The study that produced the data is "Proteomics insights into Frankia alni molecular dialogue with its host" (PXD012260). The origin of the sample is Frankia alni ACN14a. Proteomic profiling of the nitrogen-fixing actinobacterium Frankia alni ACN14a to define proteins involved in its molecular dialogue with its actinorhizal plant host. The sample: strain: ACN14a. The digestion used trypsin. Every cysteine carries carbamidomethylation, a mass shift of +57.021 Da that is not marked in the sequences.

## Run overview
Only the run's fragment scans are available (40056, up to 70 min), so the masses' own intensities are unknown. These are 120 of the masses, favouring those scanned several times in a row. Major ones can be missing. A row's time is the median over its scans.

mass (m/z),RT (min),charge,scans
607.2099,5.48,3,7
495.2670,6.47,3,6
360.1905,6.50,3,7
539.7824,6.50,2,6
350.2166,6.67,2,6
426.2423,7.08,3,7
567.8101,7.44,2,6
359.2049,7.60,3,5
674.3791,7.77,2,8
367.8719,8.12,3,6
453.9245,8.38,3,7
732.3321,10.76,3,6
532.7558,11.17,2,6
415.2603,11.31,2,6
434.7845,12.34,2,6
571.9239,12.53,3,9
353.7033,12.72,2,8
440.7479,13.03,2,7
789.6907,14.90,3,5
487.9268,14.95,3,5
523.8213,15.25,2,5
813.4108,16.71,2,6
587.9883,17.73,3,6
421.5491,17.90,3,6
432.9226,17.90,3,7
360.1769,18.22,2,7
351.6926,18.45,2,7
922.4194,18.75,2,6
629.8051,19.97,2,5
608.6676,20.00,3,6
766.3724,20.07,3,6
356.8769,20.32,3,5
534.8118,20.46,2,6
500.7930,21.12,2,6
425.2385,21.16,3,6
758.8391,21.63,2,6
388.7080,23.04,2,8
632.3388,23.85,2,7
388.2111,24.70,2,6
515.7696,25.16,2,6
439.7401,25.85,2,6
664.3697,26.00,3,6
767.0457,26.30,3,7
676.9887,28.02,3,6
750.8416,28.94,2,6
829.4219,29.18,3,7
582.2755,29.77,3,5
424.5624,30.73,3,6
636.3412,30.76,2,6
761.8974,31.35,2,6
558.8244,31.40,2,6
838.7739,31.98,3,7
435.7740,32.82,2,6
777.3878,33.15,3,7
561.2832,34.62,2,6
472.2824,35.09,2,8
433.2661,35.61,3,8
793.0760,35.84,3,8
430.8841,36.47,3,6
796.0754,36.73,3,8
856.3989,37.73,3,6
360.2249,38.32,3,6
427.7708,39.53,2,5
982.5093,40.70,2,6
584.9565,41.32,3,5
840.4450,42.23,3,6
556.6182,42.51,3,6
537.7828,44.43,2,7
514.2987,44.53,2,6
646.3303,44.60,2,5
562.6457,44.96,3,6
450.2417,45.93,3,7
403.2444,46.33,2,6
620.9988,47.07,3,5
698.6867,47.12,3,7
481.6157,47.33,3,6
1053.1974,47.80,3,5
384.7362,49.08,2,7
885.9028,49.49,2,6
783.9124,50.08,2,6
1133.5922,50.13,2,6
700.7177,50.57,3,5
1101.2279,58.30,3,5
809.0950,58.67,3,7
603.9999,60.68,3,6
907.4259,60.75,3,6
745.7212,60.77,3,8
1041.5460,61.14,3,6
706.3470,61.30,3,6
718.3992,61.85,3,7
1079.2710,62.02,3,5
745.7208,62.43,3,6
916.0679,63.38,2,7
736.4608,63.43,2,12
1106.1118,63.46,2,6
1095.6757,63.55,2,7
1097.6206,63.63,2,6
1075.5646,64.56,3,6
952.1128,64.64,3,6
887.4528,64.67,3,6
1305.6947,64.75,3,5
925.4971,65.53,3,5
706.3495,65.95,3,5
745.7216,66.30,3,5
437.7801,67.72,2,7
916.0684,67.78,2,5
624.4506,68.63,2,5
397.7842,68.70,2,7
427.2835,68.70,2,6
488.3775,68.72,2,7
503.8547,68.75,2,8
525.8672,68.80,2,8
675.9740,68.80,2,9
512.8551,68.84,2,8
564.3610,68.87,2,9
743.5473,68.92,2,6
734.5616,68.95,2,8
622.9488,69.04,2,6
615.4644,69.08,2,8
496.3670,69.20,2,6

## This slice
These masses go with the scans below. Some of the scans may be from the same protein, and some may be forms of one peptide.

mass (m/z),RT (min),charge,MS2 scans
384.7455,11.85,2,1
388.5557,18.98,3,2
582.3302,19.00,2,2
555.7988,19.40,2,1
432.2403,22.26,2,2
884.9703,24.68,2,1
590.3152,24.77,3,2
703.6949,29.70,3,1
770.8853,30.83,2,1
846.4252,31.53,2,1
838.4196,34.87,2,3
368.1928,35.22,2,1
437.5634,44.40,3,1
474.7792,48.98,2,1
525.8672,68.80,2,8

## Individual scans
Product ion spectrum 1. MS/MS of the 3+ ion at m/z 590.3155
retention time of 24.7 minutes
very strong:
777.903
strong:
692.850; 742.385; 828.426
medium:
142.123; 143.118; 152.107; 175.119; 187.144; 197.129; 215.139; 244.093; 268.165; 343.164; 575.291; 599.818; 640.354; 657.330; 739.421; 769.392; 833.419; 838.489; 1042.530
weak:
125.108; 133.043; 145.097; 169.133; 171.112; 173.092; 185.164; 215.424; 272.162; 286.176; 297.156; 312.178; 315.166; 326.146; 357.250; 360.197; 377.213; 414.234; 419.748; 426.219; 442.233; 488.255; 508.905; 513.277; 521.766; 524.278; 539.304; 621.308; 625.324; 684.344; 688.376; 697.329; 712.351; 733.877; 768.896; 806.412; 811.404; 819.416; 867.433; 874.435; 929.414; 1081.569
Proposed peptide: LTAVADRPAGELSQGQR
Match confidence: 99%
From: ABC transporter ATP-binding protein (FRAAL3529, Q0RJY8)
Ion assignments: 143.118 int(AV-CO) | 145.097 int(TA-CO) | 171.112 int(AV) | 173.092 int(TA) | 175.119 y(1) | 187.144 a(2) | 197.129 b(2)-H2O | 215.139 b(2) | 268.165 b(3)-H2O | 272.162 int(TAV) | 286.176 b(3) | 360.197 y(3) | 488.255 y(4) | 521.766 y(10)^2 | 575.291 y(5) | 599.818 y(11)^2 | 657.330 y(12)^2 | 684.344 y(13)-NH3^2 | 688.376 y(6) | 692.850 y(13)^2 | 733.877 b(15)^2 | 742.385 y(14)^2 | 768.896 y(15)-H2O^2 | 769.392 y(15)-NH3^2 | 777.903 y(15)^2 | 819.416 y(16)-H2O^2 | 828.426 y(16)^2 | 874.435 y(8) | 1042.530 y(10) | 1081.569 b(11)

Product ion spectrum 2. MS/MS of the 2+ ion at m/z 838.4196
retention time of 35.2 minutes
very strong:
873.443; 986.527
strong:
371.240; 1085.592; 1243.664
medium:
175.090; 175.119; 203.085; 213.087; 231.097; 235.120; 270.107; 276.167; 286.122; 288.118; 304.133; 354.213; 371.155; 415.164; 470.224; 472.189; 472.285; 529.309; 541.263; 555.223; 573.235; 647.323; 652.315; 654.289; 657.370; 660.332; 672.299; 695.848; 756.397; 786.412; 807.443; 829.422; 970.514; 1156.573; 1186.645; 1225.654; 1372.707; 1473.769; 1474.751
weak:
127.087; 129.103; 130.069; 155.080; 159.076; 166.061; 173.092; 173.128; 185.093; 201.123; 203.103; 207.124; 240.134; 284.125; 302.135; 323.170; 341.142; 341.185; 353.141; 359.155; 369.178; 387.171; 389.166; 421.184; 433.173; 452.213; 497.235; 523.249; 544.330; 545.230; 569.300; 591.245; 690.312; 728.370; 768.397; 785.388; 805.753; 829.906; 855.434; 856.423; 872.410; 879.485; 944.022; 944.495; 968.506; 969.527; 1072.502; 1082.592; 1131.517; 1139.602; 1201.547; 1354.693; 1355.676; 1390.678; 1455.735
Proposed peptide: MATEGTVLSEQGTPVR
Match confidence: 99%
From: 5-oxoprolinase subunit A (pxpA, Q0RG42)
Ion assignments: 155.080 int(AT-H2O) | 159.076 int(GT) | 173.092 int(AT) | 173.128 int(TV-CO) | 175.090 a(2) | 175.119 y(1) | 201.123 int(TV) | 203.085 b(2) | 203.103 int(TE-CO) | 213.087 int(TE-H2O) | 231.097 int(TE) | 270.107 int(TEG-H2O) | 284.125 int(ATE-H2O) | 286.122 b(3)-H2O | 288.118 int(TEG) | 302.135 int(ATE) | 304.133 b(3) | 354.213 y(3)-NH3 | 359.155 int(ATEG) | 371.240 y(3) | 389.166 int(TEGT) | 415.164 b(4)-H2O | 433.173 b(4) | 472.189 b(5)-H2O | 472.285 y(4) | 529.309 y(5) | 573.235 b(6)-H2O | 591.245 b(6) | 657.370 y(6) | 672.299 b(7)-H2O | 690.312 b(7) | 728.370 y(14)-H2O^2 | 768.397 y(7)-H2O | 785.388 b(8)-H2O | 786.412 y(7) | 829.422 p-H2O^2 | 829.906 p-NH3^2 | 855.434 y(8)-H2O | 856.423 y(8)-NH3 | 873.443 y(8) | 986.527 y(9) | 1085.592 y(10) | 1186.645 y(11) | 1225.654 y(12)-H2O | 1243.664 y(12) | 1354.693 y(13)-H2O | 1355.676 y(13)-NH3 | 1372.707 y(13) | 1455.735 y(14)-H2O
Probably mixed in: VWPHADYPLHEVGR [z=2] - 807.443 y(7) | 970.514 y(8) | 1156.573 y(10) | 1390.678 y(12)

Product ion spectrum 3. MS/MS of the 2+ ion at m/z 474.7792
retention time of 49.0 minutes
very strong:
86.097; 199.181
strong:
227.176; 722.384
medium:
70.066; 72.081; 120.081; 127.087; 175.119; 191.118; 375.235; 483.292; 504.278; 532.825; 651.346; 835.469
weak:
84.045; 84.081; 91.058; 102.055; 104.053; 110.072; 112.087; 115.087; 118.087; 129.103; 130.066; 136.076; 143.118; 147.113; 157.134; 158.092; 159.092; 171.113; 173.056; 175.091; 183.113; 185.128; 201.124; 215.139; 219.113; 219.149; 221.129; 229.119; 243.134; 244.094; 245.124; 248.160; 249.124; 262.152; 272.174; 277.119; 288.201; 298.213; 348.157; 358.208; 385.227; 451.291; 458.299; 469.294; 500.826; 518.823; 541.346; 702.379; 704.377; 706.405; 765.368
Proposed peptide: LLAFEISR
Match confidence: 99%
From: Phytoene synthase (crtI, Q0RNT3)
Ion assignments: 84.045 E-H2O immonium | 86.097 L/I immonium | 102.055 E immonium | 112.087 R-NH3 immonium | 120.081 F immonium | 157.134 int(LA-CO) | 158.092 y(1)-NH3 | 175.119 y(1) | 183.113 int(IS-H2O) | 185.128 int(LA) | 191.118 int(AF-CO) | 199.181 a(2) | 201.124 int(IS) | 215.139 int(EI-CO) | 219.113 int(AF) | 227.176 b(2) | 243.134 int(EI) | 245.124 y(2)-NH3 | 249.124 int(FE-CO) | 262.152 y(2) | 277.119 int(FE) | 298.213 b(3) | 348.157 int(AFE) | 358.208 y(3)-NH3 | 375.235 y(3) | 504.278 y(4) | 651.346 y(5) | 704.377 y(6)-H2O | 722.384 y(6) | 835.469 y(7)

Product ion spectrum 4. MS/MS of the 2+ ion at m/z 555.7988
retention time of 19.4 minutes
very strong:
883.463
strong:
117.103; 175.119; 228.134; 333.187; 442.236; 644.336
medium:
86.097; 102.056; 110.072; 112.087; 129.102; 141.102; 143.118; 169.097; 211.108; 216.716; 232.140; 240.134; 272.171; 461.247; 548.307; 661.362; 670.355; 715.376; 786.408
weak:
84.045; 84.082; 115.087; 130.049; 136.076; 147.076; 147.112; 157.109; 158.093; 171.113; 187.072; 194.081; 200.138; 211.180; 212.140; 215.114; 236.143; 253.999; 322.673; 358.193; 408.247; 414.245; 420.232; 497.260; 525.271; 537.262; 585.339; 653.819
Proposed peptide: VQPAAPVDGTR
Match confidence: 99%
From: Lipid II flippase MurJ (FRAAL6865, Q0RAQ2)
Ion assignments: 84.045 Q-NH3 immonium | 112.087 R-NH3 immonium | 141.102 int(PA-CO) | 157.109 y(1)-H2O | 158.093 y(1)-NH3 | 169.097 int(PA) | 175.119 y(1) | 200.138 a(2) | 211.108 b(2)-NH3 | 228.134 b(2) | 240.134 int(PAA) | 322.673 y(6)^2 | 333.187 y(3) | 358.193 y(7)^2 | 442.236 y(9)^2 | 497.260 y(10)-H2O^2 | 644.336 y(6) | 715.376 y(7) | 786.408 y(8) | 883.463 y(9)

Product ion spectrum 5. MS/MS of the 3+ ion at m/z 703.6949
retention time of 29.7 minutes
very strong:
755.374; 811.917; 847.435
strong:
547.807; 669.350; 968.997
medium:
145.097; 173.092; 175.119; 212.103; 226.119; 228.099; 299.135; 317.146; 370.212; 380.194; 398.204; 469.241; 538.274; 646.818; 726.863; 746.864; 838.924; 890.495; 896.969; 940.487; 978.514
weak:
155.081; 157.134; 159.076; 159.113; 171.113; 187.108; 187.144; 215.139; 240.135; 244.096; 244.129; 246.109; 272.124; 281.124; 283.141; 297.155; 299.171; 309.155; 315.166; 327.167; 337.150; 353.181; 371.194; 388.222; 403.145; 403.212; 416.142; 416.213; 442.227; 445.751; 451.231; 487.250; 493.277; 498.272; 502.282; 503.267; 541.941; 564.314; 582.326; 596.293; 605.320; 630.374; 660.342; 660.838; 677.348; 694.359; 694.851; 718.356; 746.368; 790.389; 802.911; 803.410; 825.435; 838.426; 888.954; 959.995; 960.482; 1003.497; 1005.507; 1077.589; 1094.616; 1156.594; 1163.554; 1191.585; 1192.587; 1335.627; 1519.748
Proposed peptide: ATGSVALGDQDVSTLRPHER
Match confidence: 99%
From: ABC transporter ATP-binding protein (FRAAL3529, Q0RJY8)
Ion assignments: 145.097 a(2) | 155.081 b(2)-H2O | 159.076 int(TG) | 159.113 int(SV-CO) | 171.113 int(VA) | 173.092 b(2) | 175.119 y(1) | 187.108 int(SV) | 212.103 b(3)-H2O | 226.119 int(GSV-H2O) | 228.099 int(TGS-H2O) | 244.129 int(GSV) | 246.109 int(TGS) | 299.135 b(4)-H2O | 315.166 int(GSVA) | 317.146 b(4) | 388.222 a(5) | 398.204 b(5)-H2O | 416.142 int(GDQD) | 416.213 b(5) | 445.751 y(7)-H2O^2 | 469.241 b(6)-H2O | 487.250 b(6) | 498.272 y(8)^2 | 538.274 y(4) | 547.807 y(9)^2 | 582.326 b(7)-H2O | 605.320 y(10)^2 | 660.342 y(11)-H2O^2 | 660.838 y(11)-NH3^2 | 669.350 y(11)^2 | 677.348 y(5)-NH3 | 718.356 y(12)-NH3^2 | 726.863 y(12)^2 | 746.368 y(13)-H2O^2 | 746.864 y(13)-NH3^2 | 755.374 y(13)^2 | 802.911 y(14)-H2O^2 | 803.410 y(14)-NH3^2 | 811.917 y(14)^2 | 838.426 y(15)-H2O^2 | 838.924 y(15)-NH3^2 | 847.435 y(15)^2 | 890.495 y(7)-H2O | 896.969 y(16)^2 | 940.487 y(17)^2 | 959.995 y(18)-H2O^2 | 960.482 y(18)-NH3^2 | 968.997 y(18)^2 | 978.514 y(8)-NH3 | 1077.589 y(9)-NH3 | 1094.616 y(9)
Probably mixed in: ITGEDPYKVPMR [z=2] - 215.139 b(2) | 403.212 y(3) | 502.282 y(4) | 630.374 y(5) | 1191.585 y(10)

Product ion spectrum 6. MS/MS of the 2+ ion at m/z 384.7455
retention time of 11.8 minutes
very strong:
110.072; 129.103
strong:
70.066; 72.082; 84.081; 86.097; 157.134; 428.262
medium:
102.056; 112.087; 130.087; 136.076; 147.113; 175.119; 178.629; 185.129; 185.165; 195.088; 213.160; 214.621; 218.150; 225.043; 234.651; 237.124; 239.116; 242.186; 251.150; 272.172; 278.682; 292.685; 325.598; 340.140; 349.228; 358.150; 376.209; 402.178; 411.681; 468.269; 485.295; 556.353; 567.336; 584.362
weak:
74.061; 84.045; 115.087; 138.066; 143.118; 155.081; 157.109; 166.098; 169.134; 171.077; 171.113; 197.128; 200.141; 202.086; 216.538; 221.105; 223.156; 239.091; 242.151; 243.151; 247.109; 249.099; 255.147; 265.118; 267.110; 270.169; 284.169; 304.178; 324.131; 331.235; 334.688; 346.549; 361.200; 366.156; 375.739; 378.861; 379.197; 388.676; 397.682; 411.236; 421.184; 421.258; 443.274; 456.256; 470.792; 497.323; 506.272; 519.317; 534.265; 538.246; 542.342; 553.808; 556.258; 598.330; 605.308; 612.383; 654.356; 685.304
Proposed peptide: ALVGRPR
Match confidence: 95%
From: ABC transporter ATP-binding protein (FRAAL3529, Q0RJY8)
Ion assignments: 70.066 P immonium | 72.082 V immonium | 86.097 L/I immonium | 112.087 R-NH3 immonium | 157.109 y(1)-H2O | 157.134 a(2) | 175.119 y(1) | 185.129 b(2) | 243.151 y(4)^2 | 255.147 y(2)-NH3 | 272.172 y(2) | 284.169 y(5)-NH3^2 | 292.685 y(5)^2 | 349.228 y(6)^2 | 375.739 p-H2O^2 | 468.269 y(4)-NH3 | 485.295 y(4) | 497.323 b(5) | 567.336 y(5)-NH3 | 584.362 y(5)

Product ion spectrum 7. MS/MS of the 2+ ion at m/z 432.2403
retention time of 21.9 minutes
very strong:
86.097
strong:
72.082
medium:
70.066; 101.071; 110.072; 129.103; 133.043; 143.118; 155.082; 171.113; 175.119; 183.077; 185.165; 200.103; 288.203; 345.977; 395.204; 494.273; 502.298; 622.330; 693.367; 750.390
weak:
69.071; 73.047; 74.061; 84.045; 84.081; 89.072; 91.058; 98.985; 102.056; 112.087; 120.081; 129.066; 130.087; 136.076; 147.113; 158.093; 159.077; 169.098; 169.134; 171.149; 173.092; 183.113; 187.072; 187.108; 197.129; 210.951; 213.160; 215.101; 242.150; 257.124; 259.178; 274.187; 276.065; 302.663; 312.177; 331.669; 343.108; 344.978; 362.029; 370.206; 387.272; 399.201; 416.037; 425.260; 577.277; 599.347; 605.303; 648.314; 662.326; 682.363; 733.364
Proposed peptide: IGAQVGYR
Match confidence: 99%
From: 5-oxoprolinase subunit A (pxpA, Q0RG42)
Ion assignments: 72.082 V immonium | 84.045 Q-NH3 immonium | 86.097 L/I immonium | 101.071 Q immonium | 112.087 R-NH3 immonium | 129.066 int(GA) | 136.076 Y immonium | 143.118 a(2) | 158.093 y(1)-NH3 | 171.113 b(2) | 175.119 y(1) | 200.103 int(AQ) | 242.150 b(3) | 257.124 int(GAQ) | 370.206 b(4) | 395.204 y(3) | 494.273 y(4) | 605.303 y(5)-NH3 | 622.330 y(5) | 693.367 y(6) | 733.364 y(7)-NH3 | 750.390 y(7)

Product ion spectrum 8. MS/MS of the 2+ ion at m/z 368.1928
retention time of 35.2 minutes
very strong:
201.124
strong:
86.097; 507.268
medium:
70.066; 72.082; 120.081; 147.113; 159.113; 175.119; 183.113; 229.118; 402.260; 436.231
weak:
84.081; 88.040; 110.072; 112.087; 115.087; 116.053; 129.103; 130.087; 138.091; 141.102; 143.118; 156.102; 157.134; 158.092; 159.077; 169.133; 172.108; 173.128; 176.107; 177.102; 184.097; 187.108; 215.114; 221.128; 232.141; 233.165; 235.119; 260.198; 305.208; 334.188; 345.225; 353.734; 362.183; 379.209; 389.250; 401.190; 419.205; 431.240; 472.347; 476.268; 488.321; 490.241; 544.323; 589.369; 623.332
Proposed peptide: DLAGFGR
Match confidence: 99%
From: 5-oxoprolinase subunit A (pxpA, Q0RG42)
Ion assignments: 86.097 L/I immonium | 88.040 a(1) | 112.087 R-NH3 immonium | 120.081 F immonium | 158.092 y(1)-NH3 | 175.119 y(1) | 201.124 a(2) | 215.114 y(2)-NH3 | 229.118 b(2) | 232.141 y(2) | 362.183 y(3)-NH3 | 379.209 y(3) | 419.205 y(4)-NH3 | 436.231 y(4) | 490.241 y(5)-NH3 | 507.268 y(5)

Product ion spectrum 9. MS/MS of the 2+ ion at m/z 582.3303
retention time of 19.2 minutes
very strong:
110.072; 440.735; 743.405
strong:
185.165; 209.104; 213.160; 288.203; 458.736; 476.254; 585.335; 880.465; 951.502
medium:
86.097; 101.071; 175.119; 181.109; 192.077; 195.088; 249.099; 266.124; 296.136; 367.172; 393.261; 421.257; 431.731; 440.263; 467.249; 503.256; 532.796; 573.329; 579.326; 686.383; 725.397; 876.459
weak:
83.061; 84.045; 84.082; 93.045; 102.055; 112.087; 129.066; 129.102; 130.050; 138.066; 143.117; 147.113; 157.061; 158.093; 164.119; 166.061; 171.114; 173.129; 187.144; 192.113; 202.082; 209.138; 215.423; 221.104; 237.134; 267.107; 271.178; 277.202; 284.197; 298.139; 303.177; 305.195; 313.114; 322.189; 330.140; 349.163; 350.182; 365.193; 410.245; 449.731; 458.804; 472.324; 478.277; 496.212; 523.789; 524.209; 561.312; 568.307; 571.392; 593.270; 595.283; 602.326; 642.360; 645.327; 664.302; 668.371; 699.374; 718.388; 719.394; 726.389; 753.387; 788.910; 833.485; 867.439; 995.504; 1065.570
Proposed peptide: VIAHGTPAEIR
Match confidence: 99%
From: ABC transporter ATP-binding protein (FRAAL3529, Q0RJY8)
Ion assignments: 84.045 E-H2O immonium | 86.097 L/I immonium | 102.055 E immonium | 110.072 H immonium | 112.087 R-NH3 immonium | 158.093 y(1)-NH3 | 175.119 y(1) | 181.109 int(AH-CO) | 185.165 a(2) | 195.088 int(HG) | 209.104 int(AH) | 213.160 b(2) | 266.124 int(AHG) | 271.178 y(2)-NH3 | 284.197 b(3) | 288.203 y(2) | 296.136 int(HGT) | 298.139 int(PAE) | 322.189 int(IAH) | 367.172 int(AHGT) | 393.261 a(4) | 421.257 b(4) | 431.731 y(8)-H2O^2 | 440.735 y(8)^2 | 467.249 y(9)-H2O^2 | 476.254 y(9)^2 | 478.277 b(5) | 523.789 y(10)-H2O^2 | 532.796 y(10)^2 | 561.312 b(6)-H2O | 568.307 y(5)-NH3 | 573.329 p-H2O^2 | 579.326 b(6) | 585.335 y(5) | 668.371 y(6)-H2O | 686.383 y(6) | 725.397 y(7)-H2O | 743.405 y(7) | 876.459 b(9) | 880.465 y(8) | 951.502 y(9)

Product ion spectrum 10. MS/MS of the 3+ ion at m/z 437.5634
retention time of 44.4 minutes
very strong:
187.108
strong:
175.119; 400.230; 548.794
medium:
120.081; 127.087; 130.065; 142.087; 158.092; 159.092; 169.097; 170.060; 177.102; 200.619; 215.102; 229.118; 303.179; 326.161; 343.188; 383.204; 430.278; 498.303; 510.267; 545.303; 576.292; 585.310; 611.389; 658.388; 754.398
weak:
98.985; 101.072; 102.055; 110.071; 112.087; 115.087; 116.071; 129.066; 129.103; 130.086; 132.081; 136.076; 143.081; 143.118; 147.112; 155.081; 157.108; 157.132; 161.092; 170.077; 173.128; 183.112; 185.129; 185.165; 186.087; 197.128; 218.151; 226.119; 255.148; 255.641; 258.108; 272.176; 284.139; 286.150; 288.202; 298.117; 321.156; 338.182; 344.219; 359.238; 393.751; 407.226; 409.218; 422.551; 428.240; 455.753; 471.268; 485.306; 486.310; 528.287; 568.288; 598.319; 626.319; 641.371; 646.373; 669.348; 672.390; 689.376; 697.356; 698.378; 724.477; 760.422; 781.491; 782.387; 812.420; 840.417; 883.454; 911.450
Proposed peptide: DVWRPWAPGAR
Match confidence: 99%
From: DNA helicase (FRAAL4378, Q0RHK6)
Ion assignments: 101.072 int(GA-CO) | 112.087 R-NH3 immonium | 127.087 int(PG-CO) | 129.066 int(GA) | 155.081 int(PG) | 157.108 y(1)-H2O | 158.092 y(1)-NH3 | 159.092 W immonium | 169.097 int(AP) | 175.119 y(1) | 187.108 a(2) | 200.619 y(4)^2 | 215.102 b(2) | 226.119 int(APG) | 284.139 int(PW) | 286.150 y(3)-NH3 | 303.179 y(3) | 343.188 int(WR) | 383.204 y(4)-NH3 | 400.230 y(4) | 455.753 y(8)^2 | 471.268 y(5) | 548.794 y(9)^2 | 626.319 int(WRPW) | 754.398 y(7) | 812.420 a(6) | 840.417 b(6) | 883.454 a(7) | 911.450 b(7)

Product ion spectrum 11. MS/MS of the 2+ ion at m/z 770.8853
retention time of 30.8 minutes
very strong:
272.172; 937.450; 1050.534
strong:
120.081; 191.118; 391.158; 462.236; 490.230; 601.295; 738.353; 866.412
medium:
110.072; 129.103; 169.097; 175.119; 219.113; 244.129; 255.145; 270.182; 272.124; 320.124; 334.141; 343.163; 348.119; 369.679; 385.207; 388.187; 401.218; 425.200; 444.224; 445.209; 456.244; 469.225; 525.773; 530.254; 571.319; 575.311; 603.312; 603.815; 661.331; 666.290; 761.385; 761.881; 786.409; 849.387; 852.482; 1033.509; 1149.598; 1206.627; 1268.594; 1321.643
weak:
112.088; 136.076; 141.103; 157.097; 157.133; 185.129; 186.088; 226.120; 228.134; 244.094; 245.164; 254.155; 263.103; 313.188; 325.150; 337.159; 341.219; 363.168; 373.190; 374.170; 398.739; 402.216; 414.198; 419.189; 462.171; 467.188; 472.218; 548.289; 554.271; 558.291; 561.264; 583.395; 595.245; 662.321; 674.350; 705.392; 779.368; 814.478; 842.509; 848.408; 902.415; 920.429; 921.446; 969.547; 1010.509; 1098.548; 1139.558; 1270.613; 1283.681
Proposed peptide: no confident match

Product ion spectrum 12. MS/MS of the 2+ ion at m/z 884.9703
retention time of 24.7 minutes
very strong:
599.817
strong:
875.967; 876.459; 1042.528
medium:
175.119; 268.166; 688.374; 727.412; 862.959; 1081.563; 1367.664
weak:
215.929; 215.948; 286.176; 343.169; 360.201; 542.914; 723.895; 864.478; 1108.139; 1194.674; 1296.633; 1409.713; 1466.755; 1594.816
The same neutral mass as scan 1, in a different charge state and at about the same time. Recurring here: that scan's b(3), b(11), y(1), y(3), y(6), y(10) and y(11)^2.
Proposed peptide: LTAVADRPAGELSQGQR
Match confidence: 90%
From: ABC transporter ATP-binding protein (FRAAL3529, Q0RJY8)
Ion assignments: 175.119 y(1) | 268.166 b(3)-H2O | 286.176 b(3) | 343.169 y(3)-NH3 | 360.201 y(3) | 599.817 y(11)^2 | 688.374 y(6) | 727.412 b(7) | 875.967 p-H2O^2 | 876.459 p-NH3^2 | 1042.528 y(10) | 1081.563 b(11) | 1296.633 y(12)-NH3 | 1367.664 y(13)-NH3 | 1466.755 b(15) | 1594.816 b(16)

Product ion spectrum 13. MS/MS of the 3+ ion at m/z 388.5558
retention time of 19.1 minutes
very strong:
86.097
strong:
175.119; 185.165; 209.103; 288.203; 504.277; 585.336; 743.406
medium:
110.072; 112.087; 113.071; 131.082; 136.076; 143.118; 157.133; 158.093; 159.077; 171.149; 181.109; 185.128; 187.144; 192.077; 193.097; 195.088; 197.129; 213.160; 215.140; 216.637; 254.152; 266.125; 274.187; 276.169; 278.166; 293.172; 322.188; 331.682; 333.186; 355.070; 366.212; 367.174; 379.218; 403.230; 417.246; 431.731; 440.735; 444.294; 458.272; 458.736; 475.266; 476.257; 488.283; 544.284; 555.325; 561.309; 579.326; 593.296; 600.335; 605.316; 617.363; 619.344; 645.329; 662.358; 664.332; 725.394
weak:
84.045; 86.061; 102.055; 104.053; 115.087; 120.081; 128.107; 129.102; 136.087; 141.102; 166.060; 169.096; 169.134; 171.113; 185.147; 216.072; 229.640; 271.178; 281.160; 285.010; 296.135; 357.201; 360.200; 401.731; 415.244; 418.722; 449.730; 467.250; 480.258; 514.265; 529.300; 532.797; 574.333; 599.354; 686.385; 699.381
The same neutral mass as scan 9, in a different charge state and at about the same time. Recurring here: that scan's y(1), y(2), y(5), y(6), y(7), y(8)^2, y(9)^2 and y(10)^2.
Proposed peptide: VIAHGTPAEIR
Match confidence: 99%
From: ABC transporter ATP-binding protein (FRAAL3529, Q0RJY8)
Ion assignments: 84.045 E-H2O immonium | 86.097 L/I immonium | 102.055 E immonium | 110.072 H immonium | 112.087 R-NH3 immonium | 131.082 int(GT-CO) | 141.102 int(PA-CO) | 157.133 int(IA-CO) | 158.093 y(1)-NH3 | 159.077 int(GT) | 169.096 int(PA) | 175.119 y(1) | 181.109 int(AH-CO) | 185.128 int(IA) | 185.165 a(2) | 195.088 int(HG) | 209.103 int(AH) | 213.160 b(2) | 266.125 int(AHG) | 271.178 y(2)-NH3 | 281.160 b(6)-H2O^2 | 288.203 y(2) | 293.172 y(5)^2 | 296.135 int(HGT) | 322.188 int(IAH) | 367.174 int(AHGT) | 417.246 y(3) | 431.731 y(8)-H2O^2 | 440.735 y(8)^2 | 467.250 y(9)-H2O^2 | 476.257 y(9)^2 | 488.283 y(4) | 532.797 y(10)^2 | 579.326 b(6) | 585.336 y(5) | 686.385 y(6) | 725.394 y(7)-H2O | 743.406 y(7)

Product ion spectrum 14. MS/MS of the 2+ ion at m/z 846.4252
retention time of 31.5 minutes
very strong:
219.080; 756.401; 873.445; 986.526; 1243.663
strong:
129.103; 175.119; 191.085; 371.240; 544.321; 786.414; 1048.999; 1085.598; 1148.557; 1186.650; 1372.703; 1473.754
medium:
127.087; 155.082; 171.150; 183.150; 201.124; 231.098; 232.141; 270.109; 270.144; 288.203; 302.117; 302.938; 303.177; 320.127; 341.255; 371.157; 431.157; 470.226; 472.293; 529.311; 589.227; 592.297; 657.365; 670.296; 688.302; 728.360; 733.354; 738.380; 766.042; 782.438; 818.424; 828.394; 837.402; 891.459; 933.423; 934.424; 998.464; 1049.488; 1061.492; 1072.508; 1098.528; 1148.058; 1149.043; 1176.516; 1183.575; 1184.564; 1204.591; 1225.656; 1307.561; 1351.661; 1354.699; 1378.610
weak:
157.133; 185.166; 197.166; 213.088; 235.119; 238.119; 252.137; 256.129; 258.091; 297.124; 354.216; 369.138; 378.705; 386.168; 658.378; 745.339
Compared with scan 2, this peptide measures about 16.01 Da heavier. The peaks in common include scan 2's y(6), y(7), y(8), y(9), y(10), y(11), y(12) and y(13).
Proposed peptide: M[+15.9949]ATEGTVLSEQGTPVR
Match confidence: 90%
From: 5-oxoprolinase subunit A (pxpA, Q0RG42)
Ion assignments: 155.082 b(2)-CH4SO | 175.119 y(1) | 191.085 a(2) | 201.124 int(TV) | 213.088 int(TE-H2O) | 219.080 b(2) | 231.098 int(TE) | 256.129 b(3)-CH4SO | 302.117 b(3)-H2O | 320.127 b(3) | 354.216 y(3)-NH3 | 371.240 y(3) | 431.157 b(4)-H2O | 472.293 y(4) | 529.311 y(5) | 589.227 b(6)-H2O | 657.365 y(6) | 688.302 b(7)-H2O | 786.414 y(7) | 837.402 p-H2O^2 | 873.445 y(8) | 986.526 y(9) | 1085.598 y(10) | 1186.650 y(11) | 1225.656 y(12)-H2O | 1243.663 y(12) | 1354.699 y(13)-H2O | 1372.703 y(13) | 1473.754 y(14)

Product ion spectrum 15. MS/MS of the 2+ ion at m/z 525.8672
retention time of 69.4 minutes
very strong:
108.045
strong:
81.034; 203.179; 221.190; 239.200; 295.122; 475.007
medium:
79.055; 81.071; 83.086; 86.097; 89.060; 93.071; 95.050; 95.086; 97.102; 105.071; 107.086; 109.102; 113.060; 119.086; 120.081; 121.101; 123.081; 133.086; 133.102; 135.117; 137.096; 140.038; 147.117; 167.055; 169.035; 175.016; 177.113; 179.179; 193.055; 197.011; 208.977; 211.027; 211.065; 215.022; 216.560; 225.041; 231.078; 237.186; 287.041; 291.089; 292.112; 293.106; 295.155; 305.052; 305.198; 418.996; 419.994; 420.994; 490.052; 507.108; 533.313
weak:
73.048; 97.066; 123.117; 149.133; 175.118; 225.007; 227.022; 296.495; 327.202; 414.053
Proposed peptide: no confident match

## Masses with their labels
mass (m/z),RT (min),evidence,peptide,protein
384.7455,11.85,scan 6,ALVGRPR,ABC transporter ATP-binding protein (Q0RJY8)
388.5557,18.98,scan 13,VIAHGTPAEIR,ABC transporter ATP-binding protein (Q0RJY8)
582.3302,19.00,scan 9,VIAHGTPAEIR,ABC transporter ATP-binding protein (Q0RJY8)
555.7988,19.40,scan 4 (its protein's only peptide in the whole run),VQPAAPVDGTR,Lipid II flippase MurJ (Q0RAQ2) (rests on one peptide)
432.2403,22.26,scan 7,IGAQVGYR,pxpA
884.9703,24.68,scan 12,LTAVADRPAGELSQGQR,ABC transporter ATP-binding protein (Q0RJY8)
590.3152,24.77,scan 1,LTAVADRPAGELSQGQR,ABC transporter ATP-binding protein (Q0RJY8)
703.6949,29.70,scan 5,ATGSVALGDQDVSTLRPHER,ABC transporter ATP-binding protein (Q0RJY8)
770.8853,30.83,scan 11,not assigned,-
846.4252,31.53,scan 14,M[+15.9949]ATEGTVLSEQGTPVR,pxpA
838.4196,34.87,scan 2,MATEGTVLSEQGTPVR,pxpA
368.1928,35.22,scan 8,DLAGFGR,pxpA
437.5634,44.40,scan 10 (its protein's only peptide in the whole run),DVWRPWAPGAR,DNA helicase (Q0RHK6) (rests on one peptide)
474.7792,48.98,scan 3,LLAFEISR,crtI
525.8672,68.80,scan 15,not assigned,-

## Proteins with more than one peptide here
- Scans 1, 5, 6, 9, 12 and 13: 4 peptides of ABC transporter ATP-binding protein (FRAAL3529, Q0RJY8). These scans cover residues 739-758, 812-828, 836-842 and 900-910 of its 930 residues.
- Scans 2, 7, 8 and 14: 3 peptides of 5-oxoprolinase subunit A (pxpA, Q0RG42). These scans cover residues 72-86 and 212-227 of its 264 residues.